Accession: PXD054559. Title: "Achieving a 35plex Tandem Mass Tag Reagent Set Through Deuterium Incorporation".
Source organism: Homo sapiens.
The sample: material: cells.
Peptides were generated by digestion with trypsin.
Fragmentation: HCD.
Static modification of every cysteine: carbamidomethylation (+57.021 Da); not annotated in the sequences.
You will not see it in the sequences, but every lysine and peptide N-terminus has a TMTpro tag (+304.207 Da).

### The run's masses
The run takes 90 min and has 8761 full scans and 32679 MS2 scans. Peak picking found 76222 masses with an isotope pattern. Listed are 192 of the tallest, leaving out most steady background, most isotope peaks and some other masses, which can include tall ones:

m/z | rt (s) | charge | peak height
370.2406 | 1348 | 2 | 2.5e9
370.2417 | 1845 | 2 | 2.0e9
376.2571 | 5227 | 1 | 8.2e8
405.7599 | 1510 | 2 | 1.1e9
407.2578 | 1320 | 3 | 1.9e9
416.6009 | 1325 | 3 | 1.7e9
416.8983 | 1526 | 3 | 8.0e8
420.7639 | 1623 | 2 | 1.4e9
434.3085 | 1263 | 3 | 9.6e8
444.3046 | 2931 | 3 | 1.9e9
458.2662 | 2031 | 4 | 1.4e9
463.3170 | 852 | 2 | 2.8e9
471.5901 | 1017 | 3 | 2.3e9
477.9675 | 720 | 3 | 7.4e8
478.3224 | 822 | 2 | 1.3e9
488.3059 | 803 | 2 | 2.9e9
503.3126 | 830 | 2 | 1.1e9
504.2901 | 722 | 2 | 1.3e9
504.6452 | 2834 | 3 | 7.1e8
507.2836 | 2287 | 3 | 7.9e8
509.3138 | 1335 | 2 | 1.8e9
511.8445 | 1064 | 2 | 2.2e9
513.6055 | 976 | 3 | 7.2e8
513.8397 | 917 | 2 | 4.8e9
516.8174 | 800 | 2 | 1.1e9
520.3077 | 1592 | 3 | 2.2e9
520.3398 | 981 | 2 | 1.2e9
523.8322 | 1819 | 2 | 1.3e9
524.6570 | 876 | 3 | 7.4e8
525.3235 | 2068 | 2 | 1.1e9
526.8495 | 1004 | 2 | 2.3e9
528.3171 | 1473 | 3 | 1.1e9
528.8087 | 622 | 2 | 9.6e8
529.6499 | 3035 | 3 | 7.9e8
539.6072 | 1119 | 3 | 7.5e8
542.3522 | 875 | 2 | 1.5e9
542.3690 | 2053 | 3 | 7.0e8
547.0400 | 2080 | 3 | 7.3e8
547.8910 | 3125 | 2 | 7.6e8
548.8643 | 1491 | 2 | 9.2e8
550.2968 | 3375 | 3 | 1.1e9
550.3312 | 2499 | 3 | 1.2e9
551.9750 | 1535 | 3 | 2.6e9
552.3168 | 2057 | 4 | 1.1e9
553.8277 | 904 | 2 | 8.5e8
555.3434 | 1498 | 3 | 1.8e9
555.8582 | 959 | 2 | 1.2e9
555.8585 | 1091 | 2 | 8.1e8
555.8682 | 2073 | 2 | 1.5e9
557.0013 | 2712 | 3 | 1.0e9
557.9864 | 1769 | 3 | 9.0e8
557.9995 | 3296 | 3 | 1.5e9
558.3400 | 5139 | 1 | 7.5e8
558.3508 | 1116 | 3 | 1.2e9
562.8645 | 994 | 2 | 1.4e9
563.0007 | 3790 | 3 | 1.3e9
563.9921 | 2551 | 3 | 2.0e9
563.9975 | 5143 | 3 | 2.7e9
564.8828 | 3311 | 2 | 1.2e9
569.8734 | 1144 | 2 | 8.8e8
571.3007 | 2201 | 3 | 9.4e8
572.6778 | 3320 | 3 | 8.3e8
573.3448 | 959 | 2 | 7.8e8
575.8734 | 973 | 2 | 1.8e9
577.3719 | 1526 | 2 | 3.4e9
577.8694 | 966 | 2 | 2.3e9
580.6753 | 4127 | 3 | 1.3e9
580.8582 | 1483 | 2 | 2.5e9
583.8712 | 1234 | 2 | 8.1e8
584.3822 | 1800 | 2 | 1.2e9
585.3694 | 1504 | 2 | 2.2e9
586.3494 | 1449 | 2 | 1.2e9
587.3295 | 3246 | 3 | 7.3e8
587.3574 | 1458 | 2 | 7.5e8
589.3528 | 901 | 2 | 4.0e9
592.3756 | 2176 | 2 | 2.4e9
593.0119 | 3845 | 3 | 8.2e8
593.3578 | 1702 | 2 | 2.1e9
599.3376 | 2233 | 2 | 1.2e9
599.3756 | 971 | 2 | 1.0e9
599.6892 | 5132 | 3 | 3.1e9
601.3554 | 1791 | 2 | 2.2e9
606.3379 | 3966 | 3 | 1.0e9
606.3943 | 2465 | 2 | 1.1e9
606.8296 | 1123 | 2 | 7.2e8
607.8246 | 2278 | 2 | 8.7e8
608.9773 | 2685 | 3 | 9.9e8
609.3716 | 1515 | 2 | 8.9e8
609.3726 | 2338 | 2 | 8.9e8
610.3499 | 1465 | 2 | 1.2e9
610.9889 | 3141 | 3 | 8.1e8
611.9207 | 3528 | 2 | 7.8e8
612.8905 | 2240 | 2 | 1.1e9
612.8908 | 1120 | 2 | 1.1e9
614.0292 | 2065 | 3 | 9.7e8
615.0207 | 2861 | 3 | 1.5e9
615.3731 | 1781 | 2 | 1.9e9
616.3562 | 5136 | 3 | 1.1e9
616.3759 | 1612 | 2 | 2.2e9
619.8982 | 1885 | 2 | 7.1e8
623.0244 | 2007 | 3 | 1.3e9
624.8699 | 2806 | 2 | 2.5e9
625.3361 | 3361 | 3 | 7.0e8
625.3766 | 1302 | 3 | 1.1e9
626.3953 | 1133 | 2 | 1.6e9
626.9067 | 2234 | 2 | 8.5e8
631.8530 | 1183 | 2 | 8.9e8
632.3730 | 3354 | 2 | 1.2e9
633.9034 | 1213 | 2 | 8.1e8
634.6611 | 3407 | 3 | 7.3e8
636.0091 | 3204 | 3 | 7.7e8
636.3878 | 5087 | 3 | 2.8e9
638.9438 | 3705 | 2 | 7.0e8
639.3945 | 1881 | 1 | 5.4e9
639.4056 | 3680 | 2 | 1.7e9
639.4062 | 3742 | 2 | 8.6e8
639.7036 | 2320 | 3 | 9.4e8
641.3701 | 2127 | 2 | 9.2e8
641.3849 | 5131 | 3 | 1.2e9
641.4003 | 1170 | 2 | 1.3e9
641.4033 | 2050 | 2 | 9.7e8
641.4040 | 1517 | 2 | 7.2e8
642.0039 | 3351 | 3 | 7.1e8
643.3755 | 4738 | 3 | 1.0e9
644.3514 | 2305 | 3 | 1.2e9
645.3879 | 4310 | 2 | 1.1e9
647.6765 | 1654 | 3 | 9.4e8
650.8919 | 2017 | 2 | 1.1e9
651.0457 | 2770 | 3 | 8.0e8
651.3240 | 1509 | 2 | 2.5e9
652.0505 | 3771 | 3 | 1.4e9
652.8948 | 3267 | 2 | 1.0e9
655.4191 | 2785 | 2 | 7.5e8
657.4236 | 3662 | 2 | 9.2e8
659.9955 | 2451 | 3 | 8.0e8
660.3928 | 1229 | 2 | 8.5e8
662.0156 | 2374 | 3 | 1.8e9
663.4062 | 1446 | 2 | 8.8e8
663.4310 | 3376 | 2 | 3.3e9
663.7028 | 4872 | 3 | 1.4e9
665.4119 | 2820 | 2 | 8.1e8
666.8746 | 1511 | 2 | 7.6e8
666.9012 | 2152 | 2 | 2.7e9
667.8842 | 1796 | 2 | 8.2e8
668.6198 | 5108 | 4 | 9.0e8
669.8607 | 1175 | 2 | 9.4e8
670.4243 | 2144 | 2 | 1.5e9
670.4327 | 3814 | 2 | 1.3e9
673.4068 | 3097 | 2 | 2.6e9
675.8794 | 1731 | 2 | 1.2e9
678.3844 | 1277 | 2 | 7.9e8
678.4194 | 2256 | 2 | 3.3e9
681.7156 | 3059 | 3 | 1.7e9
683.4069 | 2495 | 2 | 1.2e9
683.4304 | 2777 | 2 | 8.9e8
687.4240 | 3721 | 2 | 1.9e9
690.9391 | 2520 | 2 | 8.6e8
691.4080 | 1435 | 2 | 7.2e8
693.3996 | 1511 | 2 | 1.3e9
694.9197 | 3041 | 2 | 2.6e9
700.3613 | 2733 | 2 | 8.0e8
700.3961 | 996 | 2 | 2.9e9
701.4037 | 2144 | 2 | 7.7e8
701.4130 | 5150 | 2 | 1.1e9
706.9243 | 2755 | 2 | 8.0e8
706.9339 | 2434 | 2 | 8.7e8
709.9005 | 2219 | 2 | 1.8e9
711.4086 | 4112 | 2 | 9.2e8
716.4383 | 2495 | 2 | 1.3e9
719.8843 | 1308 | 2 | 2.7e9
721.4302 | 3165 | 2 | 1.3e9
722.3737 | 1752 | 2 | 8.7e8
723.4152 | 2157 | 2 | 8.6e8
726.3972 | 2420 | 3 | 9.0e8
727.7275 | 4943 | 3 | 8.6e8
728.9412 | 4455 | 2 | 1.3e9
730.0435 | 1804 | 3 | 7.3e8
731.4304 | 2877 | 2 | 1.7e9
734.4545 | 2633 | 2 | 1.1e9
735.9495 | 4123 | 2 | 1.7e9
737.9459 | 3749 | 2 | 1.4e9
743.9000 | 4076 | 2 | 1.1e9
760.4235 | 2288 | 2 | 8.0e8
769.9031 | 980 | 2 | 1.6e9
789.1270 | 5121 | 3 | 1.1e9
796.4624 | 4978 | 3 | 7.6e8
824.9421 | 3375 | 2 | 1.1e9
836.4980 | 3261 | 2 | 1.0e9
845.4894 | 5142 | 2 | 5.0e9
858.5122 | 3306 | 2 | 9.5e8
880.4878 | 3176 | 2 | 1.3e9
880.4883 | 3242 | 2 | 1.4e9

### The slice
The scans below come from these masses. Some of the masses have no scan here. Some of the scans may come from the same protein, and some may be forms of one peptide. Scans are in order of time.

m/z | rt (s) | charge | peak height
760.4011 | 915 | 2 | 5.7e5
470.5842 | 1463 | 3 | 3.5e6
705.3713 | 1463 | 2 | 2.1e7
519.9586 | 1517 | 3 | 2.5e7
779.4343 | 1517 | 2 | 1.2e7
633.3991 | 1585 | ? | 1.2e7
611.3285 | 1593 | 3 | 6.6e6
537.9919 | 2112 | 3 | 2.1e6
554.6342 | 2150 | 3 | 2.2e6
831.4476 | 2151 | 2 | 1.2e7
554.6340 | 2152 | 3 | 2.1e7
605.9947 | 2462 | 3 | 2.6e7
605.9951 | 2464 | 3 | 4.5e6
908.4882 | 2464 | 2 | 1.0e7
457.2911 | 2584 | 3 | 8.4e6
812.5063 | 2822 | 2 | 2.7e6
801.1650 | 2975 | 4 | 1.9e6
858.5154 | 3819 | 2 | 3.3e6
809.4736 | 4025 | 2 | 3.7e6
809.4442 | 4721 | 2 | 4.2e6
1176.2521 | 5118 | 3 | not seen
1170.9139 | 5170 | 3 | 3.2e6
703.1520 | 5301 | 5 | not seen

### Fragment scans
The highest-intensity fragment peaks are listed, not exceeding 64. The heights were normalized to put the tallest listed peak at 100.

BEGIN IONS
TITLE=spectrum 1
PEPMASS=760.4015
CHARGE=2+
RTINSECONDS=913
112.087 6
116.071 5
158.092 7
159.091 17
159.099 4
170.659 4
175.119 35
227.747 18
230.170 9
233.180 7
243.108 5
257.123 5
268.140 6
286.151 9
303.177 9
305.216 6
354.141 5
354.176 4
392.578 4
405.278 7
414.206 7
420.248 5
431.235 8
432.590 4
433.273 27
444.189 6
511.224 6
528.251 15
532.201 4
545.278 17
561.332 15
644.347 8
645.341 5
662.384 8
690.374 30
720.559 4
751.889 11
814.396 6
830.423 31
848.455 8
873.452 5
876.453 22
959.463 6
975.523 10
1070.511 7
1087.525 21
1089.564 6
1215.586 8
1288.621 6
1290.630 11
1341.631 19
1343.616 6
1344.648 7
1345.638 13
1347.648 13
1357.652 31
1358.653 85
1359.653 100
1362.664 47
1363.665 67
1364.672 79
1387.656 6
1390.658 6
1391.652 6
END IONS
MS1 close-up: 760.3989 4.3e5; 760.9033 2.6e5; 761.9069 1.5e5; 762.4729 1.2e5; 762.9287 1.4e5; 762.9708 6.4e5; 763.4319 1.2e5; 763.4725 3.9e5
Sequence: QQEWVNQQR
P(correct): 0.99
Source protein: Serine/threonine-protein kinase tousled-like 1 (TLK1, Q9UKI8)
Identified fragments: 112.087 R-NH3 immonium | 158.092 y1-NH3+ | 159.091 W immonium | 175.119 y1+ | 286.151 y2-NH3+ | 303.177 y2+ | 305.216 cleaved tag | 405.278 a1+ | 414.206 y3-NH3+ | 431.235 y3+ | 433.273 b1+ | 444.189 int. QEW | 528.251 y4-NH3+ | 545.278 y4+ | 561.332 b2+ | 644.347 y5+ | 662.384 a3+ | 690.374 b3+ | 751.889 prec-NH3++ | 830.423 y6+ | 848.455 a4+ | 876.453 b4+ | 959.463 y7+ | 975.523 b5+ | 1070.511 y8-NH3+ | 1087.525 y8+ | 1089.564 b6+

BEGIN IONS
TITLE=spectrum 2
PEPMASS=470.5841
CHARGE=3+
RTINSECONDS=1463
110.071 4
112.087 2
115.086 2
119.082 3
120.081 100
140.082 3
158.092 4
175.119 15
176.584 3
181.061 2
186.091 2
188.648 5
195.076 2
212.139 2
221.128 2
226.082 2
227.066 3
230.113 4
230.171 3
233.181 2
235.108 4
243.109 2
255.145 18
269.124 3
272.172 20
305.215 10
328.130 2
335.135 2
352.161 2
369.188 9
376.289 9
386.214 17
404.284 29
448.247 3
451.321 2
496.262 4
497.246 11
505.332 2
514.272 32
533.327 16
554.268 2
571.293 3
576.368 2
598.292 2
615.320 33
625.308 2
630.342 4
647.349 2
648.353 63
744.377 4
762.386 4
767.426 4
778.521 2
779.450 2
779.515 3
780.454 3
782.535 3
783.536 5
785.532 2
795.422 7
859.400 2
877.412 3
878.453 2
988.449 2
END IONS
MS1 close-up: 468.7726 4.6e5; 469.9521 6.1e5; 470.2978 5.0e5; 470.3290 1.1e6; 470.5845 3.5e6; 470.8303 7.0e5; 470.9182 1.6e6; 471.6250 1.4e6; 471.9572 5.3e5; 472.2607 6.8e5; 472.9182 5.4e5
Sequence: VEDFTQNPR
P(correct): 0.99
Source protein: Probable ATP-dependent RNA helicase DHX37 (DHX37, Q8IY37)
Identified fragments: 112.087 R-NH3 immonium | 120.081 F immonium | 158.092 y1-NH3+ | 175.119 y1+ | 230.113 int. TQ | 243.109 int. QN | 255.145 y2-NH3+ | 272.172 y2+ | 305.215 cleaved tag | 369.188 y3-NH3+ | 376.289 a1+ | 386.214 y3+ | 404.284 b1+ | 496.262 y4-H2O+ | 497.246 y4-NH3+ | 505.332 a2+ | 514.272 y4+ | 533.327 b2+ | 598.292 y5-NH3+ | 615.320 y5+ | 630.342 b3-H2O+ | 648.353 b3+ | 744.377 y6-H2O+ | 762.386 y6+ | 767.426 a4+ | 795.422 b4+ | 859.400 y7-H2O+ | 877.412 y7+ | 878.453 b5-H2O+ | 988.449 y8-H2O+

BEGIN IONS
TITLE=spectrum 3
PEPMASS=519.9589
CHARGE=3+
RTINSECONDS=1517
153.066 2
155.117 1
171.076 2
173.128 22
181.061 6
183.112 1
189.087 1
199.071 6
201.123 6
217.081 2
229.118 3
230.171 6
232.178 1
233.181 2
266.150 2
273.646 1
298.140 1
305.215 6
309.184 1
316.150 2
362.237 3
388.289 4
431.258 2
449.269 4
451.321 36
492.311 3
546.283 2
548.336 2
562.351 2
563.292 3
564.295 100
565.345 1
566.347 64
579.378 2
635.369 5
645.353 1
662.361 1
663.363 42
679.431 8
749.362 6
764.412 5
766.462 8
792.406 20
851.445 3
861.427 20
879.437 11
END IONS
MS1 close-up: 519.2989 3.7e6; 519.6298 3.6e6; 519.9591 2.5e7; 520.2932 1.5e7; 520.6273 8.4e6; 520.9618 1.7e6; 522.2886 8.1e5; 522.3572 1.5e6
Sequence: GSDVESLDK
P(correct): 0.99
Source protein: ATP-dependent zinc metalloprotease YME1L1 (YME1L1, Q96TA2)
Identified fragments: 173.128 int. SL-CO | 183.112 int. SL-H2O | 189.087 int. ES-CO | 199.071 int. ES-H2O | 201.123 int. SL | 217.081 int. ES | 229.118 int. VE | 298.140 int. VES-H2O | 305.215 cleaved tag | 316.150 int. VES | 362.237 b1+ | 431.258 b2-H2O+ | 449.269 b2+ | 451.321 y1+ | 546.283 b3-H2O+ | 548.336 y2-H2O+ | 564.295 b3+ | 566.347 y2+ | 635.369 a4+ | 645.353 b4-H2O+ | 663.363 b4+ | 679.431 y3+ | 764.412 a5+ | 766.462 y4+ | 792.406 b5+ | 851.445 a6+ | 861.427 b6-H2O+ | 879.437 b6+

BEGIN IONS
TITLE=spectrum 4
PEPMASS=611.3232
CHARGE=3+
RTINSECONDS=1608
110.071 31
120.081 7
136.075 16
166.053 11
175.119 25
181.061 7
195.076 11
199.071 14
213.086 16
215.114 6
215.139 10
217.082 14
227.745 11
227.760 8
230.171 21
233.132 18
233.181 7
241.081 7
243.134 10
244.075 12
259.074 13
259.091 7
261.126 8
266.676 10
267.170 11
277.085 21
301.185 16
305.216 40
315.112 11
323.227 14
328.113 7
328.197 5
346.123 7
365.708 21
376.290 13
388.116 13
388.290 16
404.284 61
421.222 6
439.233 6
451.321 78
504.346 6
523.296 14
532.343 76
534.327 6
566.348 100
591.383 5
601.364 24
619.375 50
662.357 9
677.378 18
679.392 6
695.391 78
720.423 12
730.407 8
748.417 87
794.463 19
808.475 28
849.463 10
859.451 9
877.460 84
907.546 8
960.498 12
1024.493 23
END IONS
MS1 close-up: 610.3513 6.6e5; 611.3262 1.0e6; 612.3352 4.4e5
Sequence: VQSEEM[Oxidation]LEDK
P(correct): 0.99
Source protein: Probable ATP-dependent RNA helicase DHX37 (DHX37, Q8IY37)
Identified fragments: 199.071 int. SE-H2O | 215.139 int. LE-CO | 217.082 int. SE | 233.132 int. M[Oxidation]L-CO | 241.081 int. EE-H2O | 243.134 int. LE | 259.074 int. EM[Oxidation]-H2O | 259.091 int. EE | 261.126 int. M[Oxidation]L | 277.085 int. EM[Oxidation] | 305.216 cleaved tag | 328.113 int. SEE-H2O | 346.123 int. SEE | 376.290 a1+ | 404.284 b1+ | 451.321 y1+ | 504.346 a2+ | 532.343 b2+ | 566.348 y2+ | 591.383 a3+ | 601.364 b3-H2O+ | 619.375 b3+ | 677.378 y3-H2O+ | 695.391 y3+ | 720.423 a4+ | 730.407 b4-H2O+ | 748.417 b4+ | 808.475 y4+ | 849.463 a5+ | 859.451 b5-H2O+ | 877.460 b5+ | 960.498 b6-CH4SO+ | 1024.493 b6+

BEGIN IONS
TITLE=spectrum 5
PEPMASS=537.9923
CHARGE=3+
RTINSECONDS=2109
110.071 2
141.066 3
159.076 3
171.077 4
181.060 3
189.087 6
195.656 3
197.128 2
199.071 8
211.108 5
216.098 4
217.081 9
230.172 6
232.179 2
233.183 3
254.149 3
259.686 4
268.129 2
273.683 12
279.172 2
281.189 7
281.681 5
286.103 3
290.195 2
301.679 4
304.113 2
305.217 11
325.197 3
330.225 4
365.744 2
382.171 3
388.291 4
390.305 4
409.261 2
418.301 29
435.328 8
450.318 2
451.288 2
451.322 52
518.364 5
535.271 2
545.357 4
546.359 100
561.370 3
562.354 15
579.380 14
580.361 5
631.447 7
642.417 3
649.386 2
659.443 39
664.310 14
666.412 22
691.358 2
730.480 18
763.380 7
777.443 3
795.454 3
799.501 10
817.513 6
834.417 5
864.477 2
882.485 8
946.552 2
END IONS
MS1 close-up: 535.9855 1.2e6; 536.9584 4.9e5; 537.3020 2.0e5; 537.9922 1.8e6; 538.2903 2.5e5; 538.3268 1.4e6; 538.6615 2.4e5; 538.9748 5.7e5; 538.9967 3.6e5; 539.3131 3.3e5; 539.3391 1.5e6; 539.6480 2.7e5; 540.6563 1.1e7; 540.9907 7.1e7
Sequence: LQIASESQK
P(correct): 0.99
Source protein: Mitotic checkpoint serine/threonine-protein kinase BUB1 beta (BUB1B, O60566)
Identified fragments: 141.066 int. AS-H2O | 159.076 int. AS | 189.087 int. SE-CO | 199.071 int. SE-H2O | 216.098 int. SQ | 217.081 int. SE | 281.681 y2-NH3++ | 286.103 int. SES-H2O | 290.195 y2++ | 304.113 int. SES | 305.217 cleaved tag | 325.197 y3-NH3++ | 390.305 a1+ | 418.301 b1+ | 451.322 y1+ | 518.364 a2+ | 546.359 b2+ | 561.370 y2-H2O+ | 562.354 y2-NH3+ | 579.380 y2+ | 631.447 a3+ | 642.417 b3-NH3+ | 649.386 y3-NH3+ | 659.443 b3+ | 666.412 y3+ | 730.480 b4+ | 777.443 y4-H2O+ | 795.454 y4+ | 799.501 b5-H2O+ | 817.513 b5+ | 864.477 y5-H2O+ | 882.485 y5+ | 946.552 b6+

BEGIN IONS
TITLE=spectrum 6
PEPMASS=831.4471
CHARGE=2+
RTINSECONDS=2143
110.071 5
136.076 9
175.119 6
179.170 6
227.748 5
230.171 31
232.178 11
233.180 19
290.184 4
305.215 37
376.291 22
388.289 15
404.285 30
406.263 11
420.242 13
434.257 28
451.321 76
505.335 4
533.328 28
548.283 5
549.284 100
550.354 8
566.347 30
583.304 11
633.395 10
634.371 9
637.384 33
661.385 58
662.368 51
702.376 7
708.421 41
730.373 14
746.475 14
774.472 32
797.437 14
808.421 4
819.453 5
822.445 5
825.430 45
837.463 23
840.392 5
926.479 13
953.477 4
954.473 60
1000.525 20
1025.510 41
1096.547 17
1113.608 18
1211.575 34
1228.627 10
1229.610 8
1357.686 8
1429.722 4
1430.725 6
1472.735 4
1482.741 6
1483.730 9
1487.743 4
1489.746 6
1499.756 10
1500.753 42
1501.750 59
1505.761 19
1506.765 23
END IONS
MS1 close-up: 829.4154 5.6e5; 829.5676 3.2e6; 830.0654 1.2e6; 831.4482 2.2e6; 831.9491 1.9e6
Sequence: EDLYEAADK
P(correct): 0.99
Source protein: Prostaglandin E synthase 2 (PTGES2, Q9H7Z7)
Identified fragments: 136.076 Y immonium | 305.215 cleaved tag | 406.263 a1+ | 434.257 b1+ | 451.321 y1+ | 549.284 b2+ | 566.347 y2+ | 634.371 a3+ | 637.384 y3+ | 662.368 b3+ | 708.421 y4+ | 797.437 a4+ | 819.453 y5-H2O+ | 822.445 prec-H2O++ | 825.430 b4+ | 837.463 y5+ | 926.479 a5+ | 954.473 b5+ | 1000.525 y6+ | 1025.510 b6+ | 1096.547 b7+ | 1113.608 y7+ | 1211.575 b8+ | 1228.627 y8+

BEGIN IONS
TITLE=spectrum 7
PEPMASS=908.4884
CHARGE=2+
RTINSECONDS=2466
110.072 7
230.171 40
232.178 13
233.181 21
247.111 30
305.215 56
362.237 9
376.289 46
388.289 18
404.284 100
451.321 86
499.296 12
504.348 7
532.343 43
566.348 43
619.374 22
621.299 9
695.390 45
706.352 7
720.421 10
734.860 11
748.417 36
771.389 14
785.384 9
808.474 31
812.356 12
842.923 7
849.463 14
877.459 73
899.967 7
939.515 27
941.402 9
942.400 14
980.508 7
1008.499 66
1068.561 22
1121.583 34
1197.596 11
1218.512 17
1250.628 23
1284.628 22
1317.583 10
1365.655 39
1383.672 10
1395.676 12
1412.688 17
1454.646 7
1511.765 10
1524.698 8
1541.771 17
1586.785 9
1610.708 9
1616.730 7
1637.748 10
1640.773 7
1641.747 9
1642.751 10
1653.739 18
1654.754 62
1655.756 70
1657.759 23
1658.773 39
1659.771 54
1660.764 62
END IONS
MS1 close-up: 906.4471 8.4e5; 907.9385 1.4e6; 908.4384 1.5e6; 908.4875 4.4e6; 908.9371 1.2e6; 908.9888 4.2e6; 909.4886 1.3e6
Against scan 4, the neutral mass is about 15.99 Da lighter. Recurring here: that scan's b2+, b3+, b4+, b5+, y1+, y2+, y3+ and y4+. Moved by the same mass: scan 4's b6+ to 1008.499.
Sequence: VQSEEMLEDK
P(correct): 0.99
Source protein: Probable ATP-dependent RNA helicase DHX37 (DHX37, Q8IY37)
Identified fragments: 305.215 cleaved tag | 376.289 a1+ | 404.284 b1+ | 451.321 y1+ | 504.348 a2+ | 532.343 b2+ | 566.348 y2+ | 619.374 b3+ | 695.390 y3+ | 720.421 a4+ | 748.417 b4+ | 808.474 y4+ | 849.463 a5+ | 877.459 b5+ | 899.967 prec-NH3++ | 939.515 y5+ | 980.508 a6+ | 1008.499 b6+ | 1068.561 y6+ | 1121.583 b7+ | 1197.596 y7+ | 1250.628 b8+ | 1284.628 y8+ | 1365.655 b9+ | 1395.676 y9-NH3+ | 1412.688 y9+

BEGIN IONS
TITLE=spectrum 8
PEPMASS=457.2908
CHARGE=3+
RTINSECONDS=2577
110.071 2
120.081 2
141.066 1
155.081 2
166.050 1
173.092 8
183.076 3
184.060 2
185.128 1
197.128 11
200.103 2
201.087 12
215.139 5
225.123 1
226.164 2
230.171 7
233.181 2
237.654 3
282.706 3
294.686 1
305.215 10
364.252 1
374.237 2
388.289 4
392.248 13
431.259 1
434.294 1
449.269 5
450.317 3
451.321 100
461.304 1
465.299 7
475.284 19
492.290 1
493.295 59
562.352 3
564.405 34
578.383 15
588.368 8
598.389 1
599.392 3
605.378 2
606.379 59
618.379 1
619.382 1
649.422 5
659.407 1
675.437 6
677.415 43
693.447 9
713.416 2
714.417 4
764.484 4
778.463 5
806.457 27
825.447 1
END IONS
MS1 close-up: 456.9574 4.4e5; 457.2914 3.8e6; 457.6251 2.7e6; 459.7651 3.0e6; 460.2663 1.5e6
Sequence: STLAELK
P(correct): 0.98
Source protein: Mitotic checkpoint serine/threonine-protein kinase BUB1 beta (BUB1B, O60566)
Identified fragments: 173.092 int. AE-CO | 183.076 int. AE-H2O | 185.128 int. LA | 197.128 int. TL-H2O | 201.087 int. AE | 215.139 int. TL | 226.164 y1++ | 282.706 y2++ | 305.215 cleaved tag | 364.252 a1+ | 392.248 b1+ | 434.294 y1-NH3+ | 451.321 y1+ | 465.299 a2+ | 475.284 b2-H2O+ | 493.295 b2+ | 564.405 y2+ | 578.383 a3+ | 588.368 b3-H2O+ | 606.379 b3+ | 649.422 a4+ | 659.407 b4-H2O+ | 675.437 y3-H2O+ | 677.415 b4+ | 693.447 y3+ | 764.484 y4+ | 778.463 a5+ | 806.457 b5+

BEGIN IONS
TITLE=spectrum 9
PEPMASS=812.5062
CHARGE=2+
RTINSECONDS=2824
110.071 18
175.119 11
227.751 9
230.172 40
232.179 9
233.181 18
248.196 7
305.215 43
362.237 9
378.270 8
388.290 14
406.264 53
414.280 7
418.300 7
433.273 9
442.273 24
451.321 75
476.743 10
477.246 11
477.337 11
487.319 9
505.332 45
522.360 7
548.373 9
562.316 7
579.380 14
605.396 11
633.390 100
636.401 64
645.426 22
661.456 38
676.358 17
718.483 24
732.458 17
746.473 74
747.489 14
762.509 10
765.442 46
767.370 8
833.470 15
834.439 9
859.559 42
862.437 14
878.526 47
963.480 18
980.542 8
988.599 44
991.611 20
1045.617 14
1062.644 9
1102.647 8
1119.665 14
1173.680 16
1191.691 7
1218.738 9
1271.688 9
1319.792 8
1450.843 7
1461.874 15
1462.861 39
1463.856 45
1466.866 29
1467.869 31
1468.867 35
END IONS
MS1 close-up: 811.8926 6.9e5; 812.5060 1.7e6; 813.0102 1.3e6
Sequence: TVQILEGQK
P(correct): 0.90
Source protein: Mitotic checkpoint serine/threonine-protein kinase BUB1 beta (BUB1B, O60566)
Identified fragments: 305.215 cleaved tag | 378.270 a1+ | 406.264 b1+ | 451.321 y1+ | 477.337 a2+ | 487.319 b2-H2O+ | 505.332 b2+ | 579.380 y2+ | 605.396 a3+ | 633.390 b3+ | 636.401 y3+ | 718.483 a4+ | 746.473 b4+ | 765.442 y4+ | 859.559 b5+ | 878.526 y5+ | 988.599 b6+ | 991.611 y6+ | 1045.617 b7+ | 1102.647 y7-NH3+ | 1119.665 y7+ | 1173.680 b8+ | 1218.738 y8+

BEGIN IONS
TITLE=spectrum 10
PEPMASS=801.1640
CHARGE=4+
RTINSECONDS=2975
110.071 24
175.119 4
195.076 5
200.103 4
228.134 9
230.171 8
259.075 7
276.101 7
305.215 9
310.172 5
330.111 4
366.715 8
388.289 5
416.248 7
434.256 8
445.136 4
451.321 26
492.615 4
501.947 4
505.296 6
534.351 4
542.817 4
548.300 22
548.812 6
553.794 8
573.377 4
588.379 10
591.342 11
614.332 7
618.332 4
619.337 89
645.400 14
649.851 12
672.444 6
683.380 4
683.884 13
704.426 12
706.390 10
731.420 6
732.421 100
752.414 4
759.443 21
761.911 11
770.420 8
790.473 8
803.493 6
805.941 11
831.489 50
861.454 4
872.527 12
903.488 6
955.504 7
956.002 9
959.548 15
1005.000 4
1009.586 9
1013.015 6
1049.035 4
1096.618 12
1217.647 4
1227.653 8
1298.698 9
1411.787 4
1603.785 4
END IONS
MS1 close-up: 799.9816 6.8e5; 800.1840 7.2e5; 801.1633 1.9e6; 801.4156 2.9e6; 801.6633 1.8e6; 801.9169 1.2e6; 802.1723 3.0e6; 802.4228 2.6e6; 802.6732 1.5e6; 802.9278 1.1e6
Sequence: ENALVQM[Oxidation]ADGNQAQLAMSHLNGHK
P(correct): 0.99
Source protein: Polypyrimidine tract-binding protein 1 (PTBP1, P26599)
Identified fragments: 110.071 H immonium | 200.103 int. QA | 228.134 int. VQ | 276.101 int. QM[Oxidation] | 305.215 cleaved tag | 434.256 b1+ | 451.321 y1+ | 505.296 y6++ | 548.300 b2+ | 548.812 y7++ | 588.379 y2+ | 591.342 a3+ | 614.332 y8++ | 618.332 y14+++ | 619.337 b3+ | 645.400 y3+ | 649.851 y9++ | 704.426 a4+ | 706.390 y10++ | 732.421 b4+ | 759.443 y4+ | 761.911 y11-NH3++ | 770.420 y11++ | 803.493 a5+ | 805.941 y12++ | 831.489 b5+ | 861.454 y13-NH3++ | 872.527 y5+ | 955.504 y15++ | 956.002 y15++ iso1 | 959.548 b6+ | 1009.586 y6+ | 1013.015 y16++ | 1096.618 y7+ | 1227.653 y8+ | 1298.698 y9+ | 1411.787 y10+

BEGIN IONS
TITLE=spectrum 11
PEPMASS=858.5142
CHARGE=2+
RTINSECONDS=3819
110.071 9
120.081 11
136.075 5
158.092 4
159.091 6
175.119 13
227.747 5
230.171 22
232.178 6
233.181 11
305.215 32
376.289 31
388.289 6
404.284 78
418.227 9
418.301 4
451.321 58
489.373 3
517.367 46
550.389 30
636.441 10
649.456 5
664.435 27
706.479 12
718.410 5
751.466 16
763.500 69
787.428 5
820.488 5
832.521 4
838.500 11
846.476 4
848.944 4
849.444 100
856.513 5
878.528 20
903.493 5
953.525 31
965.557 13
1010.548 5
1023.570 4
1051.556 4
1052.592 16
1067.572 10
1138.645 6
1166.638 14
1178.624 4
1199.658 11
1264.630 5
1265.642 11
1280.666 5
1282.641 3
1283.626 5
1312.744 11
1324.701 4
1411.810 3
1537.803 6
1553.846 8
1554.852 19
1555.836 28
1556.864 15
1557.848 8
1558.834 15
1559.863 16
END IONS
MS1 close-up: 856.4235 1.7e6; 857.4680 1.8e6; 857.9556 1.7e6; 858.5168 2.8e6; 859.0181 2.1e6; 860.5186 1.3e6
Sequence: VLFSSN[Deamidated]GGVVK
P(correct): 0.99
Source protein: Polypyrimidine tract-binding protein 1 (PTBP1, P26599)
Identified fragments: 120.081 F immonium | 305.215 cleaved tag | 376.289 a1+ | 404.284 b1+ | 451.321 y1+ | 489.373 a2+ | 517.367 b2+ | 550.389 y2+ | 636.441 a3+ | 649.456 y3+ | 664.435 b3+ | 706.479 y4+ | 751.466 b4+ | 763.500 y5+ | 820.488 b5-H2O+ | 838.500 b5+ | 878.528 y6+ | 953.525 b6+ | 965.557 y7+ | 1010.548 b7+ | 1052.592 y8+ | 1067.572 b8+ | 1138.645 a9+ | 1166.638 b9+ | 1199.658 y9+ | 1312.744 y10+

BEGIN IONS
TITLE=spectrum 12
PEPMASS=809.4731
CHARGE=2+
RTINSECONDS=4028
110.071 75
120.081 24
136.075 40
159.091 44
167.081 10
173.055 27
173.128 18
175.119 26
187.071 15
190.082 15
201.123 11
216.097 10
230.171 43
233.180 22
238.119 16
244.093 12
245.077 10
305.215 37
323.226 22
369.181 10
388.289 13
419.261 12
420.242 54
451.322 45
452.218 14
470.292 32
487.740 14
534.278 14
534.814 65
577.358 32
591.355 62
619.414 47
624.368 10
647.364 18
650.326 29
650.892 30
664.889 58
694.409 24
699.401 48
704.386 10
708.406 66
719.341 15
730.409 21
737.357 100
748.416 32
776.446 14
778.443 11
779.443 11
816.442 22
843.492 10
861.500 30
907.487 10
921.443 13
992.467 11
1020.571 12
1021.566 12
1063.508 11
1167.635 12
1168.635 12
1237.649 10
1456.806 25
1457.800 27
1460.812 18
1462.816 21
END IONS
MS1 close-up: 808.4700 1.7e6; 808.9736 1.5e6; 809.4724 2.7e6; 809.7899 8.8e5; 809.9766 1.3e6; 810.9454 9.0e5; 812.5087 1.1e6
Sequence: no confident match

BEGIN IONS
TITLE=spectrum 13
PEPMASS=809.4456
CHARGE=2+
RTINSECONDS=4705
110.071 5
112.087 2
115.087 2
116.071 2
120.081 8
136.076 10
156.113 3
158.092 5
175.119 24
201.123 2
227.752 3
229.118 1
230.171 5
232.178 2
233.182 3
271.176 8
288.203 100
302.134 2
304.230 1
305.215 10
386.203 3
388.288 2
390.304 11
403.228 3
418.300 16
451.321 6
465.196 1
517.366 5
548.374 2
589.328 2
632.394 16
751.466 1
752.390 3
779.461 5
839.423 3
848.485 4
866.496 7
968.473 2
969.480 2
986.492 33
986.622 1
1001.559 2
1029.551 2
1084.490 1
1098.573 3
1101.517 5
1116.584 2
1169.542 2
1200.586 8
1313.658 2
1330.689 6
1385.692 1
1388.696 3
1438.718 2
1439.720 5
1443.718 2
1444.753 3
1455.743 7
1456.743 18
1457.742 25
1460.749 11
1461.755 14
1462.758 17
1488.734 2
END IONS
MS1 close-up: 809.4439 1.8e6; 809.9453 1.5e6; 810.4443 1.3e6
Sequence: IVDFSYSVDLR
P(correct): 0.99
Source protein: Mitotic checkpoint serine/threonine-protein kinase BUB1 beta (BUB1B, O60566)
Identified fragments: 112.087 R-NH3 immonium | 120.081 F immonium | 136.076 Y immonium | 158.092 y1-NH3+ | 175.119 y1+ | 201.123 int. DL-CO | 229.118 int. DL | 271.176 y2-NH3+ | 288.203 y2+ | 302.134 int. SVD | 305.215 cleaved tag | 386.203 y3-NH3+ | 390.304 a1+ | 403.228 y3+ | 418.300 b1+ | 465.196 int. YSVD | 517.366 b2+ | 589.328 y5+ | 632.394 b3+ | 751.466 a4+ | 752.390 y6+ | 779.461 b4+ | 839.423 y7+ | 848.485 b5-H2O+ | 866.496 b5+ | 968.473 y8-H2O+ | 969.480 y8-H2O+ iso1 | 986.492 y8+ | 1001.559 a6+ | 1029.551 b6+ | 1084.490 y9-NH3+ | 1098.573 b7-H2O+ | 1101.517 y9+ | 1116.584 b7+ | 1200.586 y10+ | 1330.689 b9+

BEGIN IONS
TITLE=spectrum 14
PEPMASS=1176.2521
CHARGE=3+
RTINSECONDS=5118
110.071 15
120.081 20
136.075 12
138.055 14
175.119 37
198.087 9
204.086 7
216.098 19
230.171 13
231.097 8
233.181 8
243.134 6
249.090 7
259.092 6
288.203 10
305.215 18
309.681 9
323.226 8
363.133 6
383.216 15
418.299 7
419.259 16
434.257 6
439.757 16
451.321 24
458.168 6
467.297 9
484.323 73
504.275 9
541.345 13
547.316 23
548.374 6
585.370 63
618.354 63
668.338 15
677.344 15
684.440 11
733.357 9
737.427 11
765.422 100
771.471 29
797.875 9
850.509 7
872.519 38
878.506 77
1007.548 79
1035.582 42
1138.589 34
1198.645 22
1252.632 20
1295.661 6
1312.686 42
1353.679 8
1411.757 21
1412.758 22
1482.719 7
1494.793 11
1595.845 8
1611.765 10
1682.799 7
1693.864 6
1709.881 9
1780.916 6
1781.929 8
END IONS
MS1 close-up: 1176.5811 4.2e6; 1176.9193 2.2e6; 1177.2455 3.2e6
Sequence: NQAFIEMNTEEAANTM[Oxidation]VNYYTSVTPVLR
P(correct): 0.90
Source protein: Polypyrimidine tract-binding protein 1 (PTBP1, P26599)
Identified fragments: 120.081 F immonium | 136.075 Y immonium | 175.119 y1+ | 198.087 int. NT-H2O | 216.098 int. NT | 231.097 int. TE | 243.134 int. IE | 249.090 int. TM[Oxidation] | 259.092 int. EE | 288.203 y2+ | 305.215 cleaved tag | 363.133 int. NTM[Oxidation] | 419.259 b1+ | 467.297 y4-NH3+ | 484.323 y4+ | 547.316 b2+ | 585.370 y5+ | 618.354 b3+ | 684.440 y6+ | 737.427 a4+ | 765.422 b4+ | 771.471 y7+ | 850.509 a5+ | 872.519 y8+ | 878.506 b5+ | 1007.548 b6+ | 1035.582 y9+ | 1138.589 b7+ | 1198.645 y10+ | 1252.632 b8+ | 1295.661 y11-NH3+ | 1312.686 y11+ | 1353.679 b9+ | 1411.757 y12+ | 1412.758 y12+ iso1 | 1482.719 b10+ | 1494.793 y13-CH4SO+ | 1595.845 y14-CH4SO+ | 1611.765 b11+ | 1682.799 b12+ | 1709.881 y15-CH4SO+ | 1780.916 y16-CH4SO+ | 1781.929 y16-CH4SO+ iso1

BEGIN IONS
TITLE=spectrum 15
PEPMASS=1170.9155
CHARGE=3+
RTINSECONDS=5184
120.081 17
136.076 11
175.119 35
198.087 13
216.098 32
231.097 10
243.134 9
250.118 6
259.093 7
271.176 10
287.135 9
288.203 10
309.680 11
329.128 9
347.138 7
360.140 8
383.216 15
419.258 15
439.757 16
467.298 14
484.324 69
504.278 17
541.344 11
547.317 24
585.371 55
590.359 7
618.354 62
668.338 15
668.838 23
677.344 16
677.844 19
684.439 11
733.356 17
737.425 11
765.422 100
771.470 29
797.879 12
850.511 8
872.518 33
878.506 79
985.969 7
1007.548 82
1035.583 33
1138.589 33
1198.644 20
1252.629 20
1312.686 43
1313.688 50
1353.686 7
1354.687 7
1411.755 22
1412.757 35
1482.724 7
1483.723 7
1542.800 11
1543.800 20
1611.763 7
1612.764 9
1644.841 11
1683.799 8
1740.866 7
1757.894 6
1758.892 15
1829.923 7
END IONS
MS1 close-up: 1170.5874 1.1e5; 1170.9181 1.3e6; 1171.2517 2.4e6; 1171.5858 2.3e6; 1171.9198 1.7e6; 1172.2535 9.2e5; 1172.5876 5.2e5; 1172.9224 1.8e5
Compared with scan 14, this peptide measures about 16.01 Da lighter. Shared peaks include that scan's y5+, y6+, y7+, y8+, y9+, y10+, y11+ and y12+.
Sequence: NQAFIEMNTEEAANTMVNYYTSVTPVLR
P(correct): 0.99
Source protein: Polypyrimidine tract-binding protein 1 (PTBP1, P26599)
Identified fragments: 120.081 F immonium | 136.076 Y immonium | 175.119 y1+ | 198.087 int. NT-H2O | 216.098 int. NT | 231.097 int. TE | 243.134 int. IE | 259.093 int. EE | 271.176 y2-NH3+ | 287.135 int. ANT | 288.203 y2+ | 329.128 int. MNT-H2O | 347.138 int. MNT | 360.140 int. TEE | 419.258 b1+ | 467.298 y4-NH3+ | 484.324 y4+ | 547.317 b2+ | 585.371 y5+ | 590.359 a3+ | 618.354 b3+ | 684.439 y6+ | 737.425 a4+ | 765.422 b4+ | 771.470 y7+ | 850.511 a5+ | 872.518 y8+ | 878.506 b5+ | 1007.548 b6+ | 1035.583 y9+ | 1138.589 b7+ | 1198.644 y10+ | 1252.629 b8+ | 1312.686 y11+ | 1313.688 y11+ iso1 | 1353.686 b9+ | 1354.687 b9+ iso1 | 1411.755 y12+ | 1412.757 y12+ iso1 | 1482.724 b10+ | 1483.723 b10+ iso1 | 1542.800 y13+ | 1543.800 y13+ iso1 | 1611.763 b11+ | 1612.764 b11+ iso1 | 1740.866 y15-NH3+ | 1757.894 y15+

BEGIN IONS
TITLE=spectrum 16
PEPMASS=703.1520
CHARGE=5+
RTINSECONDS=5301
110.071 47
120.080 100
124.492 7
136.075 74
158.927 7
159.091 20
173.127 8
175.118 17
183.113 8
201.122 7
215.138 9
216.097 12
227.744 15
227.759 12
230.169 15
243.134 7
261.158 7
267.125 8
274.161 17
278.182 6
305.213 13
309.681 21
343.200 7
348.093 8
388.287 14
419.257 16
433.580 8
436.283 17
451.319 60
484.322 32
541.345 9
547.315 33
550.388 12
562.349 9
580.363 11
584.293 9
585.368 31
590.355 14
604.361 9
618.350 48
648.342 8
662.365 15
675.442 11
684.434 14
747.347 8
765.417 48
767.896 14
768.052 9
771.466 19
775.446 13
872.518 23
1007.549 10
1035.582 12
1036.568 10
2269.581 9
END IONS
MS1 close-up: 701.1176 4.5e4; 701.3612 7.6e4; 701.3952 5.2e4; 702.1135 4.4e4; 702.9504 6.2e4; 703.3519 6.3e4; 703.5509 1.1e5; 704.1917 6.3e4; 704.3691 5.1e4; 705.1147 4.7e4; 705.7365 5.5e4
Sequence: NQAFIEMNTEEAANTMVNYYTSVTPVLR isolated at M+1
P(correct): 0.85
Source protein: Polypyrimidine tract-binding protein 1 (PTBP1, P26599)
Identified fragments: 120.080 F immonium | 136.075 Y immonium | 173.127 int. VT-CO | 175.118 y1+ | 183.113 int. VT-H2O | 201.122 int. VT | 215.138 int. IE-CO | 216.097 int. NT | 243.134 int. IE | 261.158 int. FI | 305.213 cleaved tag | 419.257 b1+ | 484.322 y4+ | 547.315 b2+ | 585.368 y5+ | 590.355 a3+ | 618.350 b3+ | 648.342 y11-NH3++ | 684.434 y6+ | 765.417 b4+ | 771.466 y7+ | 872.518 y8+ | 1007.549 b6+ | 1035.582 y9+

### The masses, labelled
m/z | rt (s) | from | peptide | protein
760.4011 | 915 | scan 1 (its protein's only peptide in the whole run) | QQEWVNQQR | TLK1 (rests on one peptide)
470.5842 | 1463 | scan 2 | VEDFTQNPR | DHX37
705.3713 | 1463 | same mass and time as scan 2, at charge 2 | VEDFTQNPR | DHX37
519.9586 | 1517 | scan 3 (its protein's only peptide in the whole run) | GSDVESLDK | YME1L1 (rests on one peptide)
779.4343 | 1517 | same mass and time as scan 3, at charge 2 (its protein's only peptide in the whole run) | GSDVESLDK | YME1L1 (rests on one peptide)
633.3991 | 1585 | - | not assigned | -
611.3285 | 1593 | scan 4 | VQSEEM[Oxidation]LEDK | DHX37
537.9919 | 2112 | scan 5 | LQIASESQK | BUB1B
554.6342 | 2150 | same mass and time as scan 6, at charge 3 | EDLYEAADK | PTGES2
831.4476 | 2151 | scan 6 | EDLYEAADK | PTGES2
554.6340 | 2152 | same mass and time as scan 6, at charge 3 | EDLYEAADK | PTGES2
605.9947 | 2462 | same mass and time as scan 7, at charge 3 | VQSEEMLEDK | DHX37
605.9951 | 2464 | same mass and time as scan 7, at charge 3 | VQSEEMLEDK | DHX37
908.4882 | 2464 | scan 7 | VQSEEMLEDK | DHX37
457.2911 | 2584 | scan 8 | STLAELK | BUB1B
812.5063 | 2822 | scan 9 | TVQILEGQK | BUB1B
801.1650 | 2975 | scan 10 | ENALVQM[Oxidation]ADGNQAQLAMSHLNGHK | PTBP1
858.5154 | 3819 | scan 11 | VLFSSN[Deamidated]GGVVK | PTBP1
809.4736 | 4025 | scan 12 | not assigned | -
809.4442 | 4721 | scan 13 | IVDFSYSVDLR | BUB1B
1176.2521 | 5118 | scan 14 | NQAFIEMNTEEAANTM[Oxidation]VNYYTSVTPVLR | PTBP1
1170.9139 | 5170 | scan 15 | NQAFIEMNTEEAANTMVNYYTSVTPVLR | PTBP1
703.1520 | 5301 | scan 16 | NQAFIEMNTEEAANTMVNYYTSVTPVLR isolated at M+1 | PTBP1

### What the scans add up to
- Scans 2, 4 and 7: 2 peptides of Probable ATP-dependent RNA helicase DHX37 (DHX37, Q8IY37). These scans cover residues 413-421 and 941-950 of its 1157 residues.
- Scans 5, 8, 9 and 13: 4 peptides of Mitotic checkpoint serine/threonine-protein kinase BUB1 beta (BUB1B, O60566). These scans cover residues 225-231, 480-488, 909-919 and 932-940 of its 1050 residues.
- Scans 10, 11, 14, 15 and 16: 3 peptides of Polypyrimidine tract-binding protein 1 (PTBP1, P26599). These scans cover residues 95-122, 401-424 and 498-508 of its 557 residues.